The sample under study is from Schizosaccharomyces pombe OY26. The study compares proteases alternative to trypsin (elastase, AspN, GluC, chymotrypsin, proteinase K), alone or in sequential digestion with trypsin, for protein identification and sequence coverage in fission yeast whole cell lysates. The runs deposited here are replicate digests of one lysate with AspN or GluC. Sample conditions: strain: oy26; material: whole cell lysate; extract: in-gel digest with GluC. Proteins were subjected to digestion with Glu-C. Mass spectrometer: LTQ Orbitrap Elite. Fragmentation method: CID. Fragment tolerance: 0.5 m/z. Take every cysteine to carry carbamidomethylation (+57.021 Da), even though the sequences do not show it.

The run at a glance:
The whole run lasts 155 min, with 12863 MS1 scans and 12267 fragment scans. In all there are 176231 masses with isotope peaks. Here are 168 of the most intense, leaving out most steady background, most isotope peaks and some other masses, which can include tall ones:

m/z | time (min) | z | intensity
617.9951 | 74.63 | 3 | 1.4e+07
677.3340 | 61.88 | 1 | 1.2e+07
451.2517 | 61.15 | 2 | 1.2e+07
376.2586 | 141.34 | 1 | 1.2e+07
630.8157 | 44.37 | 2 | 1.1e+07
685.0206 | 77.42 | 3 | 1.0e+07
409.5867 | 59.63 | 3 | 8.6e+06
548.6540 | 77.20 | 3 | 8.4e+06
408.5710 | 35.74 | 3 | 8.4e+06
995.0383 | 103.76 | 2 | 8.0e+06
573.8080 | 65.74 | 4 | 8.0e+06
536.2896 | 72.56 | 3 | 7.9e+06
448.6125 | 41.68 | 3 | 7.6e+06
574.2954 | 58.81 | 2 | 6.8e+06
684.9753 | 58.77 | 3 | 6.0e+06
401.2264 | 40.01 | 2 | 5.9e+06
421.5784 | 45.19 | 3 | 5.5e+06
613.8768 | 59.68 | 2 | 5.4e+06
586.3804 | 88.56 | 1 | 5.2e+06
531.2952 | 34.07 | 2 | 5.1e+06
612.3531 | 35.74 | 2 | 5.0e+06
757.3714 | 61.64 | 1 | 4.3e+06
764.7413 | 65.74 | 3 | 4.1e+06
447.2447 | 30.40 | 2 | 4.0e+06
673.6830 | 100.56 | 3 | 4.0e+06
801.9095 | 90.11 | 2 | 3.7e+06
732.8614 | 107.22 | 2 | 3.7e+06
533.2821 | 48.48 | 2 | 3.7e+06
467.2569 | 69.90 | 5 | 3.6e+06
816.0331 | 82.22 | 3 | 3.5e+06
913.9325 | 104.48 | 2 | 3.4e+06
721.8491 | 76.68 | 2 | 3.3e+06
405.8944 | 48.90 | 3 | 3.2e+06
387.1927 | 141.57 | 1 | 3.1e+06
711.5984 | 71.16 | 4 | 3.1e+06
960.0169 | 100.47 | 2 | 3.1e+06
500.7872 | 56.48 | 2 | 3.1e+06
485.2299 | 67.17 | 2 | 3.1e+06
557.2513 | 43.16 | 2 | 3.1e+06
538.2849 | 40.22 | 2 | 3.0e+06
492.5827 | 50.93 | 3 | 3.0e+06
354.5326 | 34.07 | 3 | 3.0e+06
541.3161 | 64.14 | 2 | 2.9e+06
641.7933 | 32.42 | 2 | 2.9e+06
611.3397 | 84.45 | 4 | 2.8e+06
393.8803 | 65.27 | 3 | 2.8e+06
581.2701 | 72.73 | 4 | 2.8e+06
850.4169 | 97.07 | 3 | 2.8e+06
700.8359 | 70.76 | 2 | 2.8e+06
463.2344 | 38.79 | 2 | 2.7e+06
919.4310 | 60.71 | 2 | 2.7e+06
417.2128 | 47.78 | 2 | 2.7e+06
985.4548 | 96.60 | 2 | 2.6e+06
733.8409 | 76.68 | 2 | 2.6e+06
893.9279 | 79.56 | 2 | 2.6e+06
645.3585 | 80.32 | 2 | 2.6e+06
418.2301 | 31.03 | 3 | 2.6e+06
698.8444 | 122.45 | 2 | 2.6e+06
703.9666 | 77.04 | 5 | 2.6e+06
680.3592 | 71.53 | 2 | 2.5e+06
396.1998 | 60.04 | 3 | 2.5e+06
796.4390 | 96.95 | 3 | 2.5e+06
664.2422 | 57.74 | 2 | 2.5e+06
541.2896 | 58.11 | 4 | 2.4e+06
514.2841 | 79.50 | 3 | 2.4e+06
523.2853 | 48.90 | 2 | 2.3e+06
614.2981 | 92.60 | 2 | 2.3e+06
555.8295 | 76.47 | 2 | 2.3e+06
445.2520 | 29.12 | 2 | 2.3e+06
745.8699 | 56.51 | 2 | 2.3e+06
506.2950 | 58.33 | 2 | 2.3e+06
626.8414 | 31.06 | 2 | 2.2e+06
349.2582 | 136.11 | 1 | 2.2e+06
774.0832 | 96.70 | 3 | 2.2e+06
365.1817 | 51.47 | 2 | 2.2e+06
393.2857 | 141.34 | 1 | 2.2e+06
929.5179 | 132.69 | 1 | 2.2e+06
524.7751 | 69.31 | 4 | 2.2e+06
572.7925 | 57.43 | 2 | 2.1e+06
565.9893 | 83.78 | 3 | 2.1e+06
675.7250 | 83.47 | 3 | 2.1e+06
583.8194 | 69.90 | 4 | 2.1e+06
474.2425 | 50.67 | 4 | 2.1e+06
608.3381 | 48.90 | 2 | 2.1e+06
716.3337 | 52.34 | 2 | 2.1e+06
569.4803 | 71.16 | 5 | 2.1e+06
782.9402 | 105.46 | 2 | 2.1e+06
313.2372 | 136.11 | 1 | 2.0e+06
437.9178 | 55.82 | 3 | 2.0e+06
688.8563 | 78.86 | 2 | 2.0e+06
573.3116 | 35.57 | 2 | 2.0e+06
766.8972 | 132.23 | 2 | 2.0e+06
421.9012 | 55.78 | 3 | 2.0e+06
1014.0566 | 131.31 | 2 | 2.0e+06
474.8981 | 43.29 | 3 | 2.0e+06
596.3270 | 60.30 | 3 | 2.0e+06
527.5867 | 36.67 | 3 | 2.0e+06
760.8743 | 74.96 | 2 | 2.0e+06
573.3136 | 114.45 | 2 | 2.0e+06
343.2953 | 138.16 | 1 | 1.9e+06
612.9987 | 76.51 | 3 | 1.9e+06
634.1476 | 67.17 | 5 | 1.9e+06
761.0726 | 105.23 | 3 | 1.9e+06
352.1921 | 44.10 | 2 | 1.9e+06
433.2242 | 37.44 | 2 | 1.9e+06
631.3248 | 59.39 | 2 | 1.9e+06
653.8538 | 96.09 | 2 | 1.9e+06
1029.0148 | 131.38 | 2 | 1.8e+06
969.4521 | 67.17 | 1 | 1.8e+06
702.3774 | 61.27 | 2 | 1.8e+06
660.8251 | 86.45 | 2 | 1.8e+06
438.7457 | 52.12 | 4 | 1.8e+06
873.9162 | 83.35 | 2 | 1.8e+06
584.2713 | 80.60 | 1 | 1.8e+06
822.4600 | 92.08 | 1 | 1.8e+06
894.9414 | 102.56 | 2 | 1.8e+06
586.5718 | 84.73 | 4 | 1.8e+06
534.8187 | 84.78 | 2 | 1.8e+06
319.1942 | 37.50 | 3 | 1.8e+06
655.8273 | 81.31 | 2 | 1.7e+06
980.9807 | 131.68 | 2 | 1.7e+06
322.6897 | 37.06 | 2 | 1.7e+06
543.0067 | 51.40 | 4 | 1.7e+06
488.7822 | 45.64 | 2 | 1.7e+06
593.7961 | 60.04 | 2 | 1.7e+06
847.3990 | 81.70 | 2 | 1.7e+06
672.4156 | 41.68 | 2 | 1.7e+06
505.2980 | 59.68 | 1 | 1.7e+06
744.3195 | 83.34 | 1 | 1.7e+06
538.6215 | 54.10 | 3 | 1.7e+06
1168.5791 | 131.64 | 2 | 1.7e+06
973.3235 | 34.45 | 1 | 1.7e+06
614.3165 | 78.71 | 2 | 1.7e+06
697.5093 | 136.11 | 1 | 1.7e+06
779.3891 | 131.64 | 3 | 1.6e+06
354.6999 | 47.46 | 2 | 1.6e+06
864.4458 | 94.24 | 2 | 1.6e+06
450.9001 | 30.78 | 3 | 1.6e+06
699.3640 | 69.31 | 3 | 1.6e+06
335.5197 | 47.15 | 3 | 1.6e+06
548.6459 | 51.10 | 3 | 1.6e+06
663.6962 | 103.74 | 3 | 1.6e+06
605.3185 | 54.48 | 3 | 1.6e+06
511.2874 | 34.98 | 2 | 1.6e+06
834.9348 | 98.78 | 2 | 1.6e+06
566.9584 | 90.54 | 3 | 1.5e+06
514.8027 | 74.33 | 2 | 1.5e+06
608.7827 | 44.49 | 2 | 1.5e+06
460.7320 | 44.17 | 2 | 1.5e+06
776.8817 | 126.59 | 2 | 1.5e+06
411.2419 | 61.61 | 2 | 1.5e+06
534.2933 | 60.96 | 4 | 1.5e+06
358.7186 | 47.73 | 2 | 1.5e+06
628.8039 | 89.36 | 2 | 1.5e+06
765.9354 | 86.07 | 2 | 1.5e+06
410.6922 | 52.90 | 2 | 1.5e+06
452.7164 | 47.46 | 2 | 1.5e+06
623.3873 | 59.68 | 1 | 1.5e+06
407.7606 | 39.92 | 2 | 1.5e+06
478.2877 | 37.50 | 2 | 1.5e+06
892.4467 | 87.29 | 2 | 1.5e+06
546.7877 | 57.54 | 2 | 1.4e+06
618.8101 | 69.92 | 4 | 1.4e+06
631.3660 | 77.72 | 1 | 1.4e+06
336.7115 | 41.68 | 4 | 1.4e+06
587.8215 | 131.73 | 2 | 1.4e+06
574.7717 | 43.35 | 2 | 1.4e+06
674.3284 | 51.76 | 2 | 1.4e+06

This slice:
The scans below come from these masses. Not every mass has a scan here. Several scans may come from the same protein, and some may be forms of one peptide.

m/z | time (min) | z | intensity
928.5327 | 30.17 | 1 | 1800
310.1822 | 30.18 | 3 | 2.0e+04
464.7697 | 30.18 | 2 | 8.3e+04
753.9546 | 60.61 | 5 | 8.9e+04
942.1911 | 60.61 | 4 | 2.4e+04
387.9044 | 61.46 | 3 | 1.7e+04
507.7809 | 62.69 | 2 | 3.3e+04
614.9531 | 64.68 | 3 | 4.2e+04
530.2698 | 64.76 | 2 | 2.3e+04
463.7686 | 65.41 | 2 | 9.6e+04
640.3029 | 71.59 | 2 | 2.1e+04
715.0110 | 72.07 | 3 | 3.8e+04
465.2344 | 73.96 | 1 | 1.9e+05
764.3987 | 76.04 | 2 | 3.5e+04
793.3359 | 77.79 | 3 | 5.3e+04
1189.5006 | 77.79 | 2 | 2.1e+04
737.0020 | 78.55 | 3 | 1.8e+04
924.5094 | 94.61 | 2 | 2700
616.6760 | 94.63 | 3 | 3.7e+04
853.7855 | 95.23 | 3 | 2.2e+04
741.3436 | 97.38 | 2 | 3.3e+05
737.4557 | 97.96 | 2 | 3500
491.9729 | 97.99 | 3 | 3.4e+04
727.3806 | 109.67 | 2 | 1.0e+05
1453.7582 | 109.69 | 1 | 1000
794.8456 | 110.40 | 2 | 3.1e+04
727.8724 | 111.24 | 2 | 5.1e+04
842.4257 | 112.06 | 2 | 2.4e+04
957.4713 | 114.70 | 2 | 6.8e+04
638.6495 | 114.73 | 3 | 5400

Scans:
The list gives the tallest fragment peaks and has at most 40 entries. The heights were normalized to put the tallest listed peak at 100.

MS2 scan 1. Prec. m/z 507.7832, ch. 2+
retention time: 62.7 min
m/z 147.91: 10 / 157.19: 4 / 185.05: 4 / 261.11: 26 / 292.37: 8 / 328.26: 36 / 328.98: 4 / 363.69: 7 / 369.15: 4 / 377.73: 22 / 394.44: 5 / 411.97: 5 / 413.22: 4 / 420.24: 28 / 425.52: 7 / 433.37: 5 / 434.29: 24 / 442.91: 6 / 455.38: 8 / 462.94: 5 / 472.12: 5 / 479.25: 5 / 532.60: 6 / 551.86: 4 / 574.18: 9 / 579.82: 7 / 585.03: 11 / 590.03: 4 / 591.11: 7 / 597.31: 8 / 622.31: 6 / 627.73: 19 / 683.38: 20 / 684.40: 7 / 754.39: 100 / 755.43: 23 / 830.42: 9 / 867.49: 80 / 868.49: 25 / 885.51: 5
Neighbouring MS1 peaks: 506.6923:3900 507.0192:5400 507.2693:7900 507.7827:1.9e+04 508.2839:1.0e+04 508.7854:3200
Explained peaks: 147.91 -> y1 +E | 261.11 -> y2 +I | 830.42 -> y7 | 185.05 -> b2 +AI | 455.38 -> b4 +NR | 683.38 -> b6 +DL | 754.39 -> b7 +A | 377.73 -> b7++ | 867.49 -> b8 +I | 434.29 -> b8++ | 157.19 -> a2 | 684.40 -> b6 isotope | 755.43 -> b7 isotope | 868.49 -> b8 isotope
What it could be:
#1 AINRDLAIE, probability 99%
Protein: Ubiquinone biosynthesis protein coq11, mitochondrial (coq11, O74482)

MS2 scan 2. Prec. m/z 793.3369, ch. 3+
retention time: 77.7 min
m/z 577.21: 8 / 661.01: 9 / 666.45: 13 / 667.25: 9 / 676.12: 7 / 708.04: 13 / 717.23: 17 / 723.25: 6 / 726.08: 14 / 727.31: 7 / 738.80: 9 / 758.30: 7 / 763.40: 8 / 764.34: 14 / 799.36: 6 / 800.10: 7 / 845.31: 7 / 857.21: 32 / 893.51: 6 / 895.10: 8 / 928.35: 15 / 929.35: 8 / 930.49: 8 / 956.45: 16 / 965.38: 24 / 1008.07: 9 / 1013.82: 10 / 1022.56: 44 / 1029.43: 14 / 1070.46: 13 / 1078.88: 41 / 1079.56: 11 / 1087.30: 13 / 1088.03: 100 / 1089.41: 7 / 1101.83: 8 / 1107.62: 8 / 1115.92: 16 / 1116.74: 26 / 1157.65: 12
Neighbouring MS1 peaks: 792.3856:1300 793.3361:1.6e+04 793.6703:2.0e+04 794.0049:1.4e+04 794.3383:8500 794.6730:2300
Explained peaks: 928.35 -> y8 | 1029.43 -> y9 +T | 1157.65 -> y10 +Q | 895.10 -> y16++ | 930.49 -> y17++ +A | 893.51 -> b10 | 726.08 -> b15++ | 799.36 -> b16++ +F | 857.21 -> b17++ +D | 965.38 -> b19++ +SE | 763.40 -> y7-H2O | 764.34 -> y7-NH3 | 1078.88 -> b21-H2O++ | 666.45 -> y6 or b14-H2O++ | 929.35 -> y8 isotope
What it could be:
#1 ASSTGDATSDLSKQTFDSENMGE, probability 99%
Protein: Probable eukaryotic translation initiation factor 2 subunit beta (tif212, P56329)

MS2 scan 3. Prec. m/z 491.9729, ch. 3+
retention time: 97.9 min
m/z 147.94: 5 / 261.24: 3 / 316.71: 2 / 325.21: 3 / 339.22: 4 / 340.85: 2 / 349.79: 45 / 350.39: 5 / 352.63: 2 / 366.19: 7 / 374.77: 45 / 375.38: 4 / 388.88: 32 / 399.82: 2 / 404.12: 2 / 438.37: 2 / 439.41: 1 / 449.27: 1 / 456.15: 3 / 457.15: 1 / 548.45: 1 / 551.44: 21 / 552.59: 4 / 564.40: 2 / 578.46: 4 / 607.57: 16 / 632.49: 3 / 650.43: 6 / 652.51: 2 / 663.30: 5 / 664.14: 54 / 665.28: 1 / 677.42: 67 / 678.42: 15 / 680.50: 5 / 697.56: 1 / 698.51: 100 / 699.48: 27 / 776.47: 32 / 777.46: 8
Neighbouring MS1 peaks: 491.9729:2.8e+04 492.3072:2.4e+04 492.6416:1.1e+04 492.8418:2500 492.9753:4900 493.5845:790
Explained peaks: 147.94 -> y1 +E | 261.24 -> y2 +L | 698.51 -> y6 | 349.79 -> y6++ | 350.39 -> b3 +LVH | 578.46 -> b5 +ID | 677.42 -> b6 +V | 339.22 -> b6++ | 776.47 -> b7 +V | 388.88 -> b7++ | 607.57 -> b11++ | 664.14 -> b12++ +L | 680.50 -> y6-H2O | 678.42 -> b6 isotope | 699.48 -> y6 isotope | 777.46 -> b7 isotope
What it could be:
#1 LVHIDVVPKVLLE, probability 99%
Protein: Probable eukaryotic translation initiation factor 5 (tif5, Q09689)

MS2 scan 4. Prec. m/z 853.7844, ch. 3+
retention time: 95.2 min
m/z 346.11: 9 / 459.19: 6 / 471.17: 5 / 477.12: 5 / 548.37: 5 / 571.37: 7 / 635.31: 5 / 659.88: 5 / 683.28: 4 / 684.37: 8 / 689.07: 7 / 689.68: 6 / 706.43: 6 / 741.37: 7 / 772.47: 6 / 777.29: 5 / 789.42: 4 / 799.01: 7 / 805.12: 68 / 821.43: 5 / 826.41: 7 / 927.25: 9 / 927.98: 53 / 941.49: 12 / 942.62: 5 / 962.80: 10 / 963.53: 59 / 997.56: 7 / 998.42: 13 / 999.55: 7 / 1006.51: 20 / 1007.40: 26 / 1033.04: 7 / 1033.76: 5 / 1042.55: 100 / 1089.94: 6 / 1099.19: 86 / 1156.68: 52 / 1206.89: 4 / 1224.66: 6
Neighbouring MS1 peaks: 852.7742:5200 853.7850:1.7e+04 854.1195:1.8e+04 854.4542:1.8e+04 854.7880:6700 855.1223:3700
Explained peaks: 477.12 -> y4 | 635.31 -> y6 +SA | 1007.40 -> y10 | 571.37 -> b5 | 684.37 -> b6 +L | 741.37 -> b7 +G | 941.49 -> b9 +IS | 471.17 -> b9++ | 998.42 -> b10 +G | 927.98 -> b19++ | 963.53 -> b20++ +A | 1006.51 -> b21++ +S | 1042.55 -> b22++ +A | 1206.89 -> b25++ +LDT | 805.12 -> b25+++ | 346.11 -> y3-H2O | 459.19 -> y4-H2O | 659.88 -> y14-H2O++ | 772.47 -> y16-H2O++ | 997.56 -> b21-H2O++ | 1033.04 -> b22-H2O++ | 942.62 -> b9 isotope | 999.55 -> b10 isotope
What it could be:
#1 GRPFILGISGPQGSGKSTLASALDTE, probability 90%
Protein: Uncharacterized kinase mug58 (mug58, Q9UUH3)

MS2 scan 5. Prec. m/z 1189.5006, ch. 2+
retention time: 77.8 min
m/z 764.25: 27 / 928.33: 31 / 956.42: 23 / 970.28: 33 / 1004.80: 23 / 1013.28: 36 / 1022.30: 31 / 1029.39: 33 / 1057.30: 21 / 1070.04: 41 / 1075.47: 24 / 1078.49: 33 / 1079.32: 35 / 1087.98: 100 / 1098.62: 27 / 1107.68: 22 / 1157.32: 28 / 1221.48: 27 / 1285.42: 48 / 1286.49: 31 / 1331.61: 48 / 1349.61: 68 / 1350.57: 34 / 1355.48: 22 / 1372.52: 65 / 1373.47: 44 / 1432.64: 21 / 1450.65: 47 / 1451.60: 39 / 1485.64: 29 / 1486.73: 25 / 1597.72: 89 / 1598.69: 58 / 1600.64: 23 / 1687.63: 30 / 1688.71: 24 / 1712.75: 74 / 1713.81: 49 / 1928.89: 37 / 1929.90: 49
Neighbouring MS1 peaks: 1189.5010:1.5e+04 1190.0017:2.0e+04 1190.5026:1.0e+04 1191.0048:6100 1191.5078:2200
Same neutral mass as scan 2, in a different charge state and at about the same time. The peaks in common include that scan's y8, y9 and y10.
Explained peaks: 928.33 -> y8 | 1029.39 -> y9 +T | 1157.32 -> y10 +Q | 1285.42 -> y11 +K | 1372.52 -> y12 +S | 1485.64 -> y13 +L | 1600.64 -> y14 +D | 1687.63 -> y15 +S | 1221.48 -> b13 | 1349.61 -> b14 +Q | 1450.65 -> b15 +T | 1597.72 -> b16 +F | 1712.75 -> b17 +D | 1928.89 -> b19 +SE | 764.25 -> y7-NH3 | 1355.48 -> y12-NH3 | 1075.47 -> b12-H2O | 1331.61 -> b14-H2O | 1432.64 -> b15-H2O | 1286.49 -> y11 isotope | 1350.57 -> b14 isotope | 1373.47 -> y12 isotope | 1451.60 -> b15 isotope | 1486.73 -> y13 isotope | 1598.69 -> b16 isotope | 1688.71 -> y15 isotope | 1713.81 -> b17 isotope | 1929.90 -> b19 isotope
What it could be:
#1 ASSTGDATSDLSKQTFDSENMGE, probability 99%
Protein: Probable eukaryotic translation initiation factor 2 subunit beta (tif212, P56329)

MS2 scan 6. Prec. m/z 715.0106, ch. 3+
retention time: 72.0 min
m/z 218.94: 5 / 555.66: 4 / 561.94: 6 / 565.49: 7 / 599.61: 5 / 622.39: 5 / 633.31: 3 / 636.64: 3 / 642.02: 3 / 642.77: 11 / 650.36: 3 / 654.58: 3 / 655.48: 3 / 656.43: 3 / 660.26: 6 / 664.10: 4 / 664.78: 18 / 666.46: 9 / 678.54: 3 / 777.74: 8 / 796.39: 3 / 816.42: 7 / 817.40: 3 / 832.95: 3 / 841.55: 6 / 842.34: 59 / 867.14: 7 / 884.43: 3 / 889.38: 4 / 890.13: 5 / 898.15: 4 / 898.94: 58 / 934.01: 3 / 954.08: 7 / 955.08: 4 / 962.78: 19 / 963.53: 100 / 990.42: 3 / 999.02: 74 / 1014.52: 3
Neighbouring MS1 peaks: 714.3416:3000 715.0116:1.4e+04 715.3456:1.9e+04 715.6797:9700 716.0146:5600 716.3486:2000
Explained peaks: 816.42 -> y7 | 1014.52 -> y9 +PT | 565.49 -> b10++ | 664.78 -> b12++ +PT | 777.74 -> b14++ +PE | 842.34 -> b15++ +E | 898.94 -> b16++ +I | 962.78 -> b17++ +E | 642.77 -> b17+++ | 666.46 -> b18+++ +A | 817.40 -> y7 isotope
What it could be:
#1 ASKSHLFTQEPTPEEIEAE, probability 90%
Protein: Cytoplasmic 60S subunit biogenesis factor SPCC550.15c (SPCC550.15c, O59811)

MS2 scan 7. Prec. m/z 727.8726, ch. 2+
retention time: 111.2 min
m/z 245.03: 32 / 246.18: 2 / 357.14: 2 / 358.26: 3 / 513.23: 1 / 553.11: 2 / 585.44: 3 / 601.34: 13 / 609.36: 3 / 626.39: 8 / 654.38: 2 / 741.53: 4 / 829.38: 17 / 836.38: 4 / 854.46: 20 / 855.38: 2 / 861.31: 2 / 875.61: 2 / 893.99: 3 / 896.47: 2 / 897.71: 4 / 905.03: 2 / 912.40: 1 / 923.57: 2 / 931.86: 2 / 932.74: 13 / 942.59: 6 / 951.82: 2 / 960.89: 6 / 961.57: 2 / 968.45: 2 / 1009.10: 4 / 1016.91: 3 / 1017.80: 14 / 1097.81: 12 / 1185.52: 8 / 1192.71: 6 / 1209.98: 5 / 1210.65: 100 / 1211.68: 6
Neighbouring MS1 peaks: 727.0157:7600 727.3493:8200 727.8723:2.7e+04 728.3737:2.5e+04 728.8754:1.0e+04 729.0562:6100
Explained peaks: 245.03 -> y2 +PE | 358.26 -> y3 +L | 601.34 -> y6 +N[Deamidated]GA | 829.38 -> y8 +DL | 942.59 -> y9 +I | 1185.52 -> y11 +DQ | 626.39 -> b6 | 741.53 -> b7 +D | 854.46 -> b8 +L | 1210.65 -> b12 | 609.36 -> b6-NH3 | 836.38 -> b8-H2O | 1192.71 -> b12-H2O | 357.14 -> a4 | 855.38 -> b8 isotope | 1211.68 -> b12 isotope
What it could be:
#1 AVVDQIDLN[Deamidated]GALPE, probability 65%
Protein: Probable eukaryotic translation initiation factor 2 subunit beta (tif212, P56329), if the peptide is right

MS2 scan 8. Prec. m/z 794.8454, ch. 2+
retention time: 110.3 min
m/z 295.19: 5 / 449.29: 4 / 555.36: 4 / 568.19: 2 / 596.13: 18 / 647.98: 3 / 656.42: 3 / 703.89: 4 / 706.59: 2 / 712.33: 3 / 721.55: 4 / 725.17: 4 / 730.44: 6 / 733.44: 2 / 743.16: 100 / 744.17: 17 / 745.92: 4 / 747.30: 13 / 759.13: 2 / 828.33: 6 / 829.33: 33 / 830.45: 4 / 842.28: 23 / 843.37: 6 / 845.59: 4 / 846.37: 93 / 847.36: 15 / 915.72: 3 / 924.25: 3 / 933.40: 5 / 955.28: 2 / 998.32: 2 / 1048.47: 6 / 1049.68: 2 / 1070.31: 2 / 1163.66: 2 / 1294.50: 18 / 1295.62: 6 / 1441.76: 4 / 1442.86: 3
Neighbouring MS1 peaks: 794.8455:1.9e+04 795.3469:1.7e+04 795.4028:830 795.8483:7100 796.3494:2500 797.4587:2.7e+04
Explained peaks: 295.19 -> y2 +FE | 743.16 -> y6 | 842.28 -> y7 +V | 955.28 -> y8 +L | 1070.31 -> y9 +D | 747.30 -> b6 | 846.37 -> b7 +V | 933.40 -> b8 +S | 1048.47 -> b9 +D | 1294.50 -> b11 +DM | 725.17 -> y6-H2O | 828.33 -> b7-H2O | 829.33 -> b7-NH3 | 744.17 -> y6 isotope | 830.45 -> b7-NH3 isotope | 843.37 -> y7 isotope | 847.36 -> b7 isotope | 1295.62 -> b11 isotope
What it could be:
#1 IYQNDLVSDDMFE, probability 99%
Protein: Probable eukaryotic translation initiation factor 5 (tif5, Q09689)

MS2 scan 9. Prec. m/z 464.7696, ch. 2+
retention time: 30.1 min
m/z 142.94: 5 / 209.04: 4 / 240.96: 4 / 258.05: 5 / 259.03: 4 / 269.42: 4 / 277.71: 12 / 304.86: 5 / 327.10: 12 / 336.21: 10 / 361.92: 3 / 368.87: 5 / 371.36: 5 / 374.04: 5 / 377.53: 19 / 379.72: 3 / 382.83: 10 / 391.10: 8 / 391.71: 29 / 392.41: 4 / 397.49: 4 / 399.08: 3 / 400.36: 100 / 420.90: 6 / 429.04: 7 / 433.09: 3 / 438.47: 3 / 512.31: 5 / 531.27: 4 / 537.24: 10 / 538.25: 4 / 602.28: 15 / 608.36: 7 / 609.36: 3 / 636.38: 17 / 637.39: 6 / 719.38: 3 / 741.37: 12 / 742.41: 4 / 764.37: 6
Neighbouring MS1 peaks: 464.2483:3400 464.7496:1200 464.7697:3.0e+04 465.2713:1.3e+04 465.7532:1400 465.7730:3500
Explained peaks: 531.27 -> y4 | 602.28 -> y5 +A | 379.72 -> y6++ +R | 327.10 -> b3 +AVR | 277.71 -> b5++ +AR | 258.05 -> y2-H2O | 741.37 -> y6-NH3 | 537.24 -> b5-NH3 | 636.38 -> b6-NH3 | 764.37 -> b7-NH3 | 538.25 -> b5-NH3 isotope | 637.39 -> b6-NH3 isotope | 742.41 -> y6-NH3 isotope
What it could be:
#1 AVRARVQE, probability 99%
Protein: Probable eukaryotic translation initiation factor 5 (tif5, Q09689)

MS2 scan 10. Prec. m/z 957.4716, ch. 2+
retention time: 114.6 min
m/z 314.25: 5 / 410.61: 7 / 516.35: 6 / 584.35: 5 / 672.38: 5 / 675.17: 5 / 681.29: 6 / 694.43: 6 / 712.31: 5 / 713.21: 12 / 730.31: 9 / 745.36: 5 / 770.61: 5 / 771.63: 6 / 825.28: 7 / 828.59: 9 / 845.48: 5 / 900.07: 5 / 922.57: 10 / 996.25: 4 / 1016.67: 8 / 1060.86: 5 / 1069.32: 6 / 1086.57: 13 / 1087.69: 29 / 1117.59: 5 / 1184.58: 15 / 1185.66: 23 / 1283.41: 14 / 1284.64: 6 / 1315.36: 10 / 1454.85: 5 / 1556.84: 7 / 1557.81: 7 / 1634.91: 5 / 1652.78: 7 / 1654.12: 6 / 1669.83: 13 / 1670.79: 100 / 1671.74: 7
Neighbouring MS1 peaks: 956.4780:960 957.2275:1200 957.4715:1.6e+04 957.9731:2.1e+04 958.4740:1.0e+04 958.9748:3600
Explained peaks: 713.21 -> y7 | 828.59 -> y8 +D | 1184.58 -> y11 +DQI | 1283.41 -> y12 +V | 730.31 -> b7 | 845.48 -> b8 +D | 1086.57 -> b10 +QI | 1556.84 -> b15 | 1669.83 -> b16 +L | 314.25 -> b3-H2O | 712.31 -> b7-H2O | 1652.78 -> b16-NH3 | 1557.81 -> b15 isotope
What it could be:
#1 TETEAVVDQIDLNGALPE, probability 90%
Protein: Probable eukaryotic translation initiation factor 2 subunit beta (tif212, P56329)

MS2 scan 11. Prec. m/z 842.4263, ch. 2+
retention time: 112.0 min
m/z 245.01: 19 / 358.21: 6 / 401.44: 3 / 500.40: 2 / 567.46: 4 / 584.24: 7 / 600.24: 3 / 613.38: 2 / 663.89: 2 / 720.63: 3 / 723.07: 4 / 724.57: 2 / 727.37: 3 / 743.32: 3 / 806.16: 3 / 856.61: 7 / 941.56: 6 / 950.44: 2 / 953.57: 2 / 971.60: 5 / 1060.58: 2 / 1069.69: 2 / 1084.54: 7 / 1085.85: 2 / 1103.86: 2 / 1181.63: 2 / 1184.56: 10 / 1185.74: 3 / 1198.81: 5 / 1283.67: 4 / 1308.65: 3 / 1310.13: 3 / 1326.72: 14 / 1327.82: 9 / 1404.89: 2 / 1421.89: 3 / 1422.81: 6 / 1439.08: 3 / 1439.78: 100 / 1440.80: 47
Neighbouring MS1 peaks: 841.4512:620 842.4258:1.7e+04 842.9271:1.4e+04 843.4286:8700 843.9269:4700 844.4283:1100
Against scan 10, the neutral mass is about 230.09 Da lighter. Shared peaks include that scan's y11 and y12. Shifted by that mass: that scan's b7 to 500.40 (b5 here), b10 to 856.61 (b8 here), b15 to 1326.72 (b13 here), b16 to 1439.78 (b14 here).
Explained peaks: 245.01 -> y2 +PE | 358.21 -> y3 +L | 600.24 -> y6 +NGA | 941.56 -> y9 +IDL | 1184.56 -> y11 +DQ | 1283.67 -> y12 +V | 401.44 -> b4 | 500.40 -> b5 +V | 743.32 -> b7 +DQ | 856.61 -> b8 +I | 971.60 -> b9 +D | 1084.54 -> b10 +L | 1198.81 -> b11 +N | 1326.72 -> b13 +GA | 1439.78 -> b14 +L | 953.57 -> b9-H2O | 1181.63 -> b11-NH3 | 1308.65 -> b13-H2O | 1421.89 -> b14-H2O | 1422.81 -> b14-NH3 | 1185.74 -> y11 isotope | 1327.82 -> b13 isotope | 1440.80 -> b14 isotope
What it could be:
#1 TEAVVDQIDLNGALPE, probability 99%
Protein: Probable eukaryotic translation initiation factor 2 subunit beta (tif212, P56329)

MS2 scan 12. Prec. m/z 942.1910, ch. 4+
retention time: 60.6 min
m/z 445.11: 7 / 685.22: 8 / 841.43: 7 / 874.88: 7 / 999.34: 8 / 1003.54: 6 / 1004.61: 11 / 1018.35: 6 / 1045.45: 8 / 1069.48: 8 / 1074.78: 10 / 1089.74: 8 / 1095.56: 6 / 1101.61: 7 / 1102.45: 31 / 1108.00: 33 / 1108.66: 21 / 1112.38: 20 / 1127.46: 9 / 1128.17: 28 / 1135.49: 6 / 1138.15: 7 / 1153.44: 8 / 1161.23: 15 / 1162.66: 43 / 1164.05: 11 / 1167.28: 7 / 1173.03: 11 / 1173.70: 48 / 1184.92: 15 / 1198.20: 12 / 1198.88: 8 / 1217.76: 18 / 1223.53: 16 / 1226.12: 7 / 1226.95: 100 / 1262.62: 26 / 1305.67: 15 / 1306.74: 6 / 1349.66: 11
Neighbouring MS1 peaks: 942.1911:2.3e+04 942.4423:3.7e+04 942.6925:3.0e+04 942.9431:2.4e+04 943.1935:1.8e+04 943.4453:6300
Explained peaks: 445.11 -> y4 | 1003.54 -> y9 | 1074.78 -> y10 +A | 874.88 -> y16++ | 1112.38 -> y20++ | 1162.66 -> y21++ +T | 1198.20 -> y22++ +A | 1226.95 -> y23++ +G | 1305.67 -> y25++ +SA | 1128.17 -> y33+++ | 1161.23 -> y34+++ +V | 1184.92 -> y35+++ +A | 1069.48 -> b11 | 1108.00 -> b33+++ | 1173.70 -> b35+++ +PV | 1045.45 -> y19-H2O++ | 1153.44 -> y21-H2O++ | 1217.76 -> y23-H2O++ | 1108.66 -> b23-H2O++ | 841.43 -> a9
What it could be:
#1 VDAVSKDGPEASSAGATDEDDSERKSSAKDLTTPVTE, probability 90%
Protein: Probable eukaryotic translation initiation factor 2 subunit beta (tif212, P56329)

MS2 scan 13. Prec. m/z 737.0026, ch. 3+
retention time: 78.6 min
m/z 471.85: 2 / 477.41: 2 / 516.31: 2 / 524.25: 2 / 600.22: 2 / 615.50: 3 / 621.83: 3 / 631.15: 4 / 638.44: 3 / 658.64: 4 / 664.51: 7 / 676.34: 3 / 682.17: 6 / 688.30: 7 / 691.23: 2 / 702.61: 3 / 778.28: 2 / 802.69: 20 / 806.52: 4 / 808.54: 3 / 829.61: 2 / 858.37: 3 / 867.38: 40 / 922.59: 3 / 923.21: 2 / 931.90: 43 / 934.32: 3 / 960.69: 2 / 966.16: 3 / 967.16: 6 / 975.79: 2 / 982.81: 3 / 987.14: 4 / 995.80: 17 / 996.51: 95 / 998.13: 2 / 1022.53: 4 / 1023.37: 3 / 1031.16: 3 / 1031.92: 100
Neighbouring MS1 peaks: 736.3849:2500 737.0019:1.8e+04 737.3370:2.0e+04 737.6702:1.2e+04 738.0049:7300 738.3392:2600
Explained peaks: 778.28 -> y7 | 934.32 -> y8 +R | 638.44 -> b12++ | 802.69 -> b15++ +RGD | 867.38 -> b16++ +E | 931.90 -> b17++ +E | 995.80 -> b18++ +E | 1031.92 -> b19++ +A
What it could be:
#1 GNMKDSLTLSDLRGDEEEAE, probability 99%
Protein: Probable eukaryotic translation initiation factor 5 (tif5, Q09689)

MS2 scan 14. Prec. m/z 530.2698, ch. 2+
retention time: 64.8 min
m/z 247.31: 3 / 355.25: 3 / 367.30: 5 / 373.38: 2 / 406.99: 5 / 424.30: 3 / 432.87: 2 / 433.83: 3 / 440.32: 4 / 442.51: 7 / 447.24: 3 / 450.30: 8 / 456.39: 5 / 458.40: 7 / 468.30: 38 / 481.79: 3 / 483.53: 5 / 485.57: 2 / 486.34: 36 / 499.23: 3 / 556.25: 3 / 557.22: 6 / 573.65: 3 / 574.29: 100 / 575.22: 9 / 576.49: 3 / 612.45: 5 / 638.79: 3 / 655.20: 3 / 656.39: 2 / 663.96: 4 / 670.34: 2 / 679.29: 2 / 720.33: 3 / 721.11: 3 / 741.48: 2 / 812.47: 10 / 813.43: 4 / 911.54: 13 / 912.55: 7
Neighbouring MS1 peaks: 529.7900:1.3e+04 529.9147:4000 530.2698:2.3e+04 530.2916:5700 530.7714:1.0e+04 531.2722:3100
Explained peaks: 574.29 -> y5 | 373.38 -> b4 | 486.34 -> b5 +I | 556.25 -> y5-H2O | 557.22 -> y5-NH3 | 670.34 -> y6-NH3 | 355.25 -> b4-H2O | 468.30 -> b5-H2O | 575.22 -> y5 isotope
What it could be:
#1 LATSIPQSNE, probability 90%
Protein: Cytoplasmic 60S subunit biogenesis factor SPCC550.15c (SPCC550.15c, O59811)

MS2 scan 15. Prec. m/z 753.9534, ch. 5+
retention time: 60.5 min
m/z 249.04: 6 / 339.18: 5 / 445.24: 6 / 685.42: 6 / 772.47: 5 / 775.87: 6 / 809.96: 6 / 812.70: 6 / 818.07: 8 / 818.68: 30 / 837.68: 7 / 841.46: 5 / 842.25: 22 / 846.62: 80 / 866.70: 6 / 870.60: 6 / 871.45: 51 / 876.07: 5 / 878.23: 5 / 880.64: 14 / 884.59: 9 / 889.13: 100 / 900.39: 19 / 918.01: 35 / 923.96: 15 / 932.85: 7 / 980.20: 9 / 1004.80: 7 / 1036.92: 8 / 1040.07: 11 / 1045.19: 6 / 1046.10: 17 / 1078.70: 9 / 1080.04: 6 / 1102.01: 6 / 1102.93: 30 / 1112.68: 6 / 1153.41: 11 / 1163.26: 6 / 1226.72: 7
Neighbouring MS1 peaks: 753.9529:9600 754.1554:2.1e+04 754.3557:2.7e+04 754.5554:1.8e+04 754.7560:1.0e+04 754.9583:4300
Explained peaks: 249.04 -> y2 +TE | 445.24 -> y4 +PV | 1102.93 -> y20-H2O++ | 1153.41 -> y21-H2O++ | 841.46 -> a9
What it could be:
#1 VDAVSKDGPEASSAGATDEDDSERKSSAKDLTTPVTE, probability 60%
Protein: Probable eukaryotic translation initiation factor 2 subunit beta (tif212, P56329), if the peptide is right

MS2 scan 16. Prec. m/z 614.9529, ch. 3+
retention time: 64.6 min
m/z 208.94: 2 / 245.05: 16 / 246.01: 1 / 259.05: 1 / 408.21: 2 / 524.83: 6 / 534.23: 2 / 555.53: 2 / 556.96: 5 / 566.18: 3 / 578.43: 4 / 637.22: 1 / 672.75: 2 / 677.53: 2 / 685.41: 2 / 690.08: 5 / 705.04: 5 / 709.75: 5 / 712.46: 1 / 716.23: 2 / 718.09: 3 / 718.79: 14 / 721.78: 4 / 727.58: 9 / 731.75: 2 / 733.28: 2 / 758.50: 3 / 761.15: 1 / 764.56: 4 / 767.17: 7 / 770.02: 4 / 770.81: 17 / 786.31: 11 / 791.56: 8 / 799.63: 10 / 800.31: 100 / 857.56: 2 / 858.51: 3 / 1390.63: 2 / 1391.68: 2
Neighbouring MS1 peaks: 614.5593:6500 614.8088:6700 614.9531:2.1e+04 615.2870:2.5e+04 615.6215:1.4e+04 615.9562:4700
Explained peaks: 245.05 -> y2 +PE | 408.21 -> y3 +Y | 718.79 -> b11++ | 800.31 -> b12++ +Y | 566.18 -> b13+++ +P
What it could be:
#1 HAWLKSDRDYYYPE, probability 90%
Protein: Probable eukaryotic translation initiation factor 2 subunit beta (tif212, P56329)

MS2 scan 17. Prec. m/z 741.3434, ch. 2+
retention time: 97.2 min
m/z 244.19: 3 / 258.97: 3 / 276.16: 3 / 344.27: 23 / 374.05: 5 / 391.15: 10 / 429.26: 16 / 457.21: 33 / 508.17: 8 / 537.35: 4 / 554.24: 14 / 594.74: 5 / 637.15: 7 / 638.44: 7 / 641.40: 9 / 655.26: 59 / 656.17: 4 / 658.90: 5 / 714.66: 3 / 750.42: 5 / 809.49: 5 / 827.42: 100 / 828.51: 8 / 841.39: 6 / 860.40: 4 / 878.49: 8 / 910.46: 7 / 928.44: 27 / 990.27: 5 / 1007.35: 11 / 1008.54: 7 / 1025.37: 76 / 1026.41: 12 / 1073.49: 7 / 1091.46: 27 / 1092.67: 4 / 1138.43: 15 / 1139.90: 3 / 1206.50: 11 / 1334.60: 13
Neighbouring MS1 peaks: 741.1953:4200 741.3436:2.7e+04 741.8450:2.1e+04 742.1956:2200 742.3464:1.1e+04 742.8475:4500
Explained peaks: none made
What it could be: none found

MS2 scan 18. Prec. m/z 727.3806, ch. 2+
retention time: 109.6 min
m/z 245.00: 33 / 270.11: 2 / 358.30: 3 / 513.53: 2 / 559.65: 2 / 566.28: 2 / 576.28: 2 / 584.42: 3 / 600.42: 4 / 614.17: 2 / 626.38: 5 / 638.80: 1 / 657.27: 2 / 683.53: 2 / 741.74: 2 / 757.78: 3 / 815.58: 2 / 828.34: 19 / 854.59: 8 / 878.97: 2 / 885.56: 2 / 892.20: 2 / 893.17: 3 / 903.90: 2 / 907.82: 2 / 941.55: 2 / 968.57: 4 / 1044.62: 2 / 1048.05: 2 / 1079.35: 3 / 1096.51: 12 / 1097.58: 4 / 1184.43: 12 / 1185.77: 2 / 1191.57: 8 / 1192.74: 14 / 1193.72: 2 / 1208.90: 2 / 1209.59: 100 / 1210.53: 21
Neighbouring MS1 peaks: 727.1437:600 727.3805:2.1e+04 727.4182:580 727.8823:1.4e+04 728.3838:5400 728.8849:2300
Compared with scan 11, this peptide measures about 230.09 Da lighter. Recurring here: scan 11's y2, y3, y6, y9 and y11. Moved by the same mass: scan 11's b8 to 626.38 (b6 here), b10 to 854.59 (b8 here), b11 to 968.57 (b9 here), b13 to 1096.51 (b11 here), b14 to 1209.59 (b12 here).
Explained peaks: 245.00 -> y2 +PE | 358.30 -> y3 +L | 600.42 -> y6 +NGA | 828.34 -> y8 +DL | 941.55 -> y9 +I | 1184.43 -> y11 +DQ | 626.38 -> b6 | 854.59 -> b8 +DL | 968.57 -> b9 +N | 1096.51 -> b11 +GA | 1209.59 -> b12 +L | 1191.57 -> b12-H2O | 1192.74 -> b12-NH3 | 1097.58 -> b11 isotope | 1193.72 -> b12-NH3 isotope | 1210.53 -> b12 isotope
What it could be:
#1 AVVDQIDLNGALPE, probability 99%
Protein: Probable eukaryotic translation initiation factor 2 subunit beta (tif212, P56329)

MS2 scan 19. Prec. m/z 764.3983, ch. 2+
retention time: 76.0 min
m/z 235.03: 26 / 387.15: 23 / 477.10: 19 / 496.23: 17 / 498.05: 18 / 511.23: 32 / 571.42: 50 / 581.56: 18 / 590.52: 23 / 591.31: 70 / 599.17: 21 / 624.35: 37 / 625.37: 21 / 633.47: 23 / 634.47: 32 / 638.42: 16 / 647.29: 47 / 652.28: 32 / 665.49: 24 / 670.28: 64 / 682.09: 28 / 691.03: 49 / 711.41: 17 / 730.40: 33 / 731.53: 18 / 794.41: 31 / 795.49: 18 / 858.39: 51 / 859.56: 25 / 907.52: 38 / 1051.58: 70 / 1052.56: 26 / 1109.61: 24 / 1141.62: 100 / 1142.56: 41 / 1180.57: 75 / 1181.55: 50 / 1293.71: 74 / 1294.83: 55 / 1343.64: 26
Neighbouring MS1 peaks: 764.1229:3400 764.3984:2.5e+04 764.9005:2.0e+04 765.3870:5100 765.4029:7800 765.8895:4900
Explained peaks: 235.03 -> y2 +SE | 477.10 -> y4 +EI | 730.40 -> y7 +GPV | 858.39 -> y8 +K | 1141.62 -> y11 +PSV | 1343.64 -> y13 +SD | 387.15 -> b4 | 670.28 -> b7 +PSV | 1051.58 -> b11 | 1180.57 -> b12 +E | 1293.71 -> b13 +I | 691.03 -> b14++ +S | 652.28 -> b7-H2O | 571.42 -> y11++ or b6 | 731.53 -> y7 isotope | 859.56 -> y8 isotope | 1052.56 -> b11 isotope | 1142.56 -> y11 isotope | 1181.55 -> b12 isotope | 1294.83 -> b13 isotope
What it could be:
#1 AISDPSVKGPVEISE, probability 99%
Protein: Ubiquinone biosynthesis protein coq11, mitochondrial (coq11, O74482)

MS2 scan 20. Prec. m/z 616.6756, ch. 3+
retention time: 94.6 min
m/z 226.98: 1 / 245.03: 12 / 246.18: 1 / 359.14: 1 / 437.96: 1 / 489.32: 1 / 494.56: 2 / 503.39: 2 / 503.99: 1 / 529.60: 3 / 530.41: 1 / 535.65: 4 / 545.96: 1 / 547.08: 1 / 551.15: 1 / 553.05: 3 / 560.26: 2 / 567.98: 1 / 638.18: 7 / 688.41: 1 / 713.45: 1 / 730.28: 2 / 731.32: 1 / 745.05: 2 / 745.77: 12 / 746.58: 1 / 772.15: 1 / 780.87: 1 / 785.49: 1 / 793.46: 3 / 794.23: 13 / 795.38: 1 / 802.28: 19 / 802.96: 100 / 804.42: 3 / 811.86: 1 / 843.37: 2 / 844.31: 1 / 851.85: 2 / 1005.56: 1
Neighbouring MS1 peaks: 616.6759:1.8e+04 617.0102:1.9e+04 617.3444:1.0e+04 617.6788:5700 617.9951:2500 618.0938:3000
Explained peaks: 245.03 -> y2 +PE | 730.28 -> y6 | 638.18 -> b10++ | 793.46 -> b13-H2O++ | 794.23 -> b13-NH3++ | 802.28 -> b13++ or y13-H2O++ | 731.32 -> y6 isotope
What it could be:
#1 LLNRFFTLLRTNNPE, probability 99%
Protein: Probable eukaryotic translation initiation factor 2 subunit beta (tif212, P56329)

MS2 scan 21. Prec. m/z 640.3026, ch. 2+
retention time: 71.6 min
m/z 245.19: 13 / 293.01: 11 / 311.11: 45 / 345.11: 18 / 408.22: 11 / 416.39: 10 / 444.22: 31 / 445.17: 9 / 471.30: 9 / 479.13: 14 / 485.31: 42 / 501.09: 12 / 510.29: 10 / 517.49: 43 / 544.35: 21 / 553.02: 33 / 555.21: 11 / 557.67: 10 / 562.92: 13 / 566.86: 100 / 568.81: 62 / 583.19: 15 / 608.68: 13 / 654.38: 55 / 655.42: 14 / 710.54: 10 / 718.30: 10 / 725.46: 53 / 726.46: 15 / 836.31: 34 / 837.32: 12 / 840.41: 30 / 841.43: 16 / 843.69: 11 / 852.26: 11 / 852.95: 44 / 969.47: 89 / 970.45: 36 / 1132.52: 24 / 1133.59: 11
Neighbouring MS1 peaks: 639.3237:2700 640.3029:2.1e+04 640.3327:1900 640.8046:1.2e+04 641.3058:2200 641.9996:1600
Explained peaks: 311.11 -> y2 +YE | 555.21 -> y4 +DE | 836.31 -> y7 +PIA | 345.11 -> b3 +MGR | 444.22 -> b4 +V | 654.38 -> b6 +PI | 725.46 -> b7 +A | 840.41 -> b8 +D | 969.47 -> b9 +E | 485.31 -> b9++ | 1132.52 -> b10 +Y | 566.86 -> b10++ | 293.01 -> y2-H2O | 445.17 -> b4 isotope | 655.42 -> b6 isotope | 726.46 -> b7 isotope | 837.32 -> y7 isotope | 841.43 -> b8 isotope | 970.45 -> b9 isotope | 1133.59 -> b10 isotope
What it could be:
#1 MGRVPIADEYE, probability 99%
Protein: Cytoplasmic 60S subunit biogenesis factor SPCC550.15c (SPCC550.15c, O59811)

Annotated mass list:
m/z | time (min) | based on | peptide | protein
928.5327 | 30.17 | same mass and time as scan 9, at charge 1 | AVRARVQE | tif5
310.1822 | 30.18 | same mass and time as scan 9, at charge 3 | AVRARVQE | tif5
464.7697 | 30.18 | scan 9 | AVRARVQE | tif5
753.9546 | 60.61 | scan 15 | VDAVSKDGPEASSAGATDEDDSERKSSAKDLTTPVTE (uncertain) | tif212, if the peptide is right
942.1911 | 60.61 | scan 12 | VDAVSKDGPEASSAGATDEDDSERKSSAKDLTTPVTE | tif212
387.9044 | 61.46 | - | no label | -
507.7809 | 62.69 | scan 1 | AINRDLAIE | coq11
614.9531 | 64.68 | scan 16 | HAWLKSDRDYYYPE | tif212
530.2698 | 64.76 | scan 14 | LATSIPQSNE | SPCC550.15c
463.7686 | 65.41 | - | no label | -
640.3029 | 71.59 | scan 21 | MGRVPIADEYE | SPCC550.15c
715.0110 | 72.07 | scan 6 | ASKSHLFTQEPTPEEIEAE | SPCC550.15c
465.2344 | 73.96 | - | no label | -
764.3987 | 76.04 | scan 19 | AISDPSVKGPVEISE | coq11
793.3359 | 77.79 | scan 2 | ASSTGDATSDLSKQTFDSENMGE | tif212
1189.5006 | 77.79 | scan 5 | ASSTGDATSDLSKQTFDSENMGE | tif212
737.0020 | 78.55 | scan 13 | GNMKDSLTLSDLRGDEEEAE | tif5
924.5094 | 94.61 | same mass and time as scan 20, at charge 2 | LLNRFFTLLRTNNPE | tif212
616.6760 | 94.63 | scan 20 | LLNRFFTLLRTNNPE | tif212
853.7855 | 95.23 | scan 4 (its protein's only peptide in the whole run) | GRPFILGISGPQGSGKSTLASALDTE | mug58 (rests on one peptide)
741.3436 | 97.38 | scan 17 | no label | -
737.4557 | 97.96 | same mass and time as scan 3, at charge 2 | LVHIDVVPKVLLE | tif5
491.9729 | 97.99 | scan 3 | LVHIDVVPKVLLE | tif5
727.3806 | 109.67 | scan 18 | AVVDQIDLNGALPE | tif212
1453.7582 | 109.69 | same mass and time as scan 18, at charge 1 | AVVDQIDLNGALPE | tif212
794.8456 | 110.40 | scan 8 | IYQNDLVSDDMFE | tif5
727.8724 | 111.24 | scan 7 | AVVDQIDLN[Deamidated]GALPE (uncertain) | tif212, if the peptide is right
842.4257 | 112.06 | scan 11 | TEAVVDQIDLNGALPE | tif212
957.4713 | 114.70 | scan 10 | TETEAVVDQIDLNGALPE | tif212
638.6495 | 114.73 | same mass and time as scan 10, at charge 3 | TETEAVVDQIDLNGALPE | tif212

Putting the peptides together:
- Scans 1 and 19: 2 peptides of Ubiquinone biosynthesis protein coq11, mitochondrial (coq11, O74482). These scans cover residues 132-140 and 249-263 of its 276 residues.
- Scans 2, 5, 10, 11, 12, 16, 18 and 20: 7 peptides of Probable eukaryotic translation initiation factor 2 subunit beta (tif212, P56329). These scans cover residues 2-19, 34-70 and 136-187 of its 321 residues. Scans 7 and 15 may belong here too.
- Scans 3, 8, 9 and 13: 4 peptides of Probable eukaryotic translation initiation factor 5 (tif5, Q09689). These scans cover residues 202-209, 212-231 and 319-344 of its 395 residues.
- Scans 6, 14 and 21: 3 peptides of Cytoplasmic 60S subunit biogenesis factor SPCC550.15c (SPCC550.15c, O59811). These scans cover residues 168-196 and 347-357 of its 463 residues.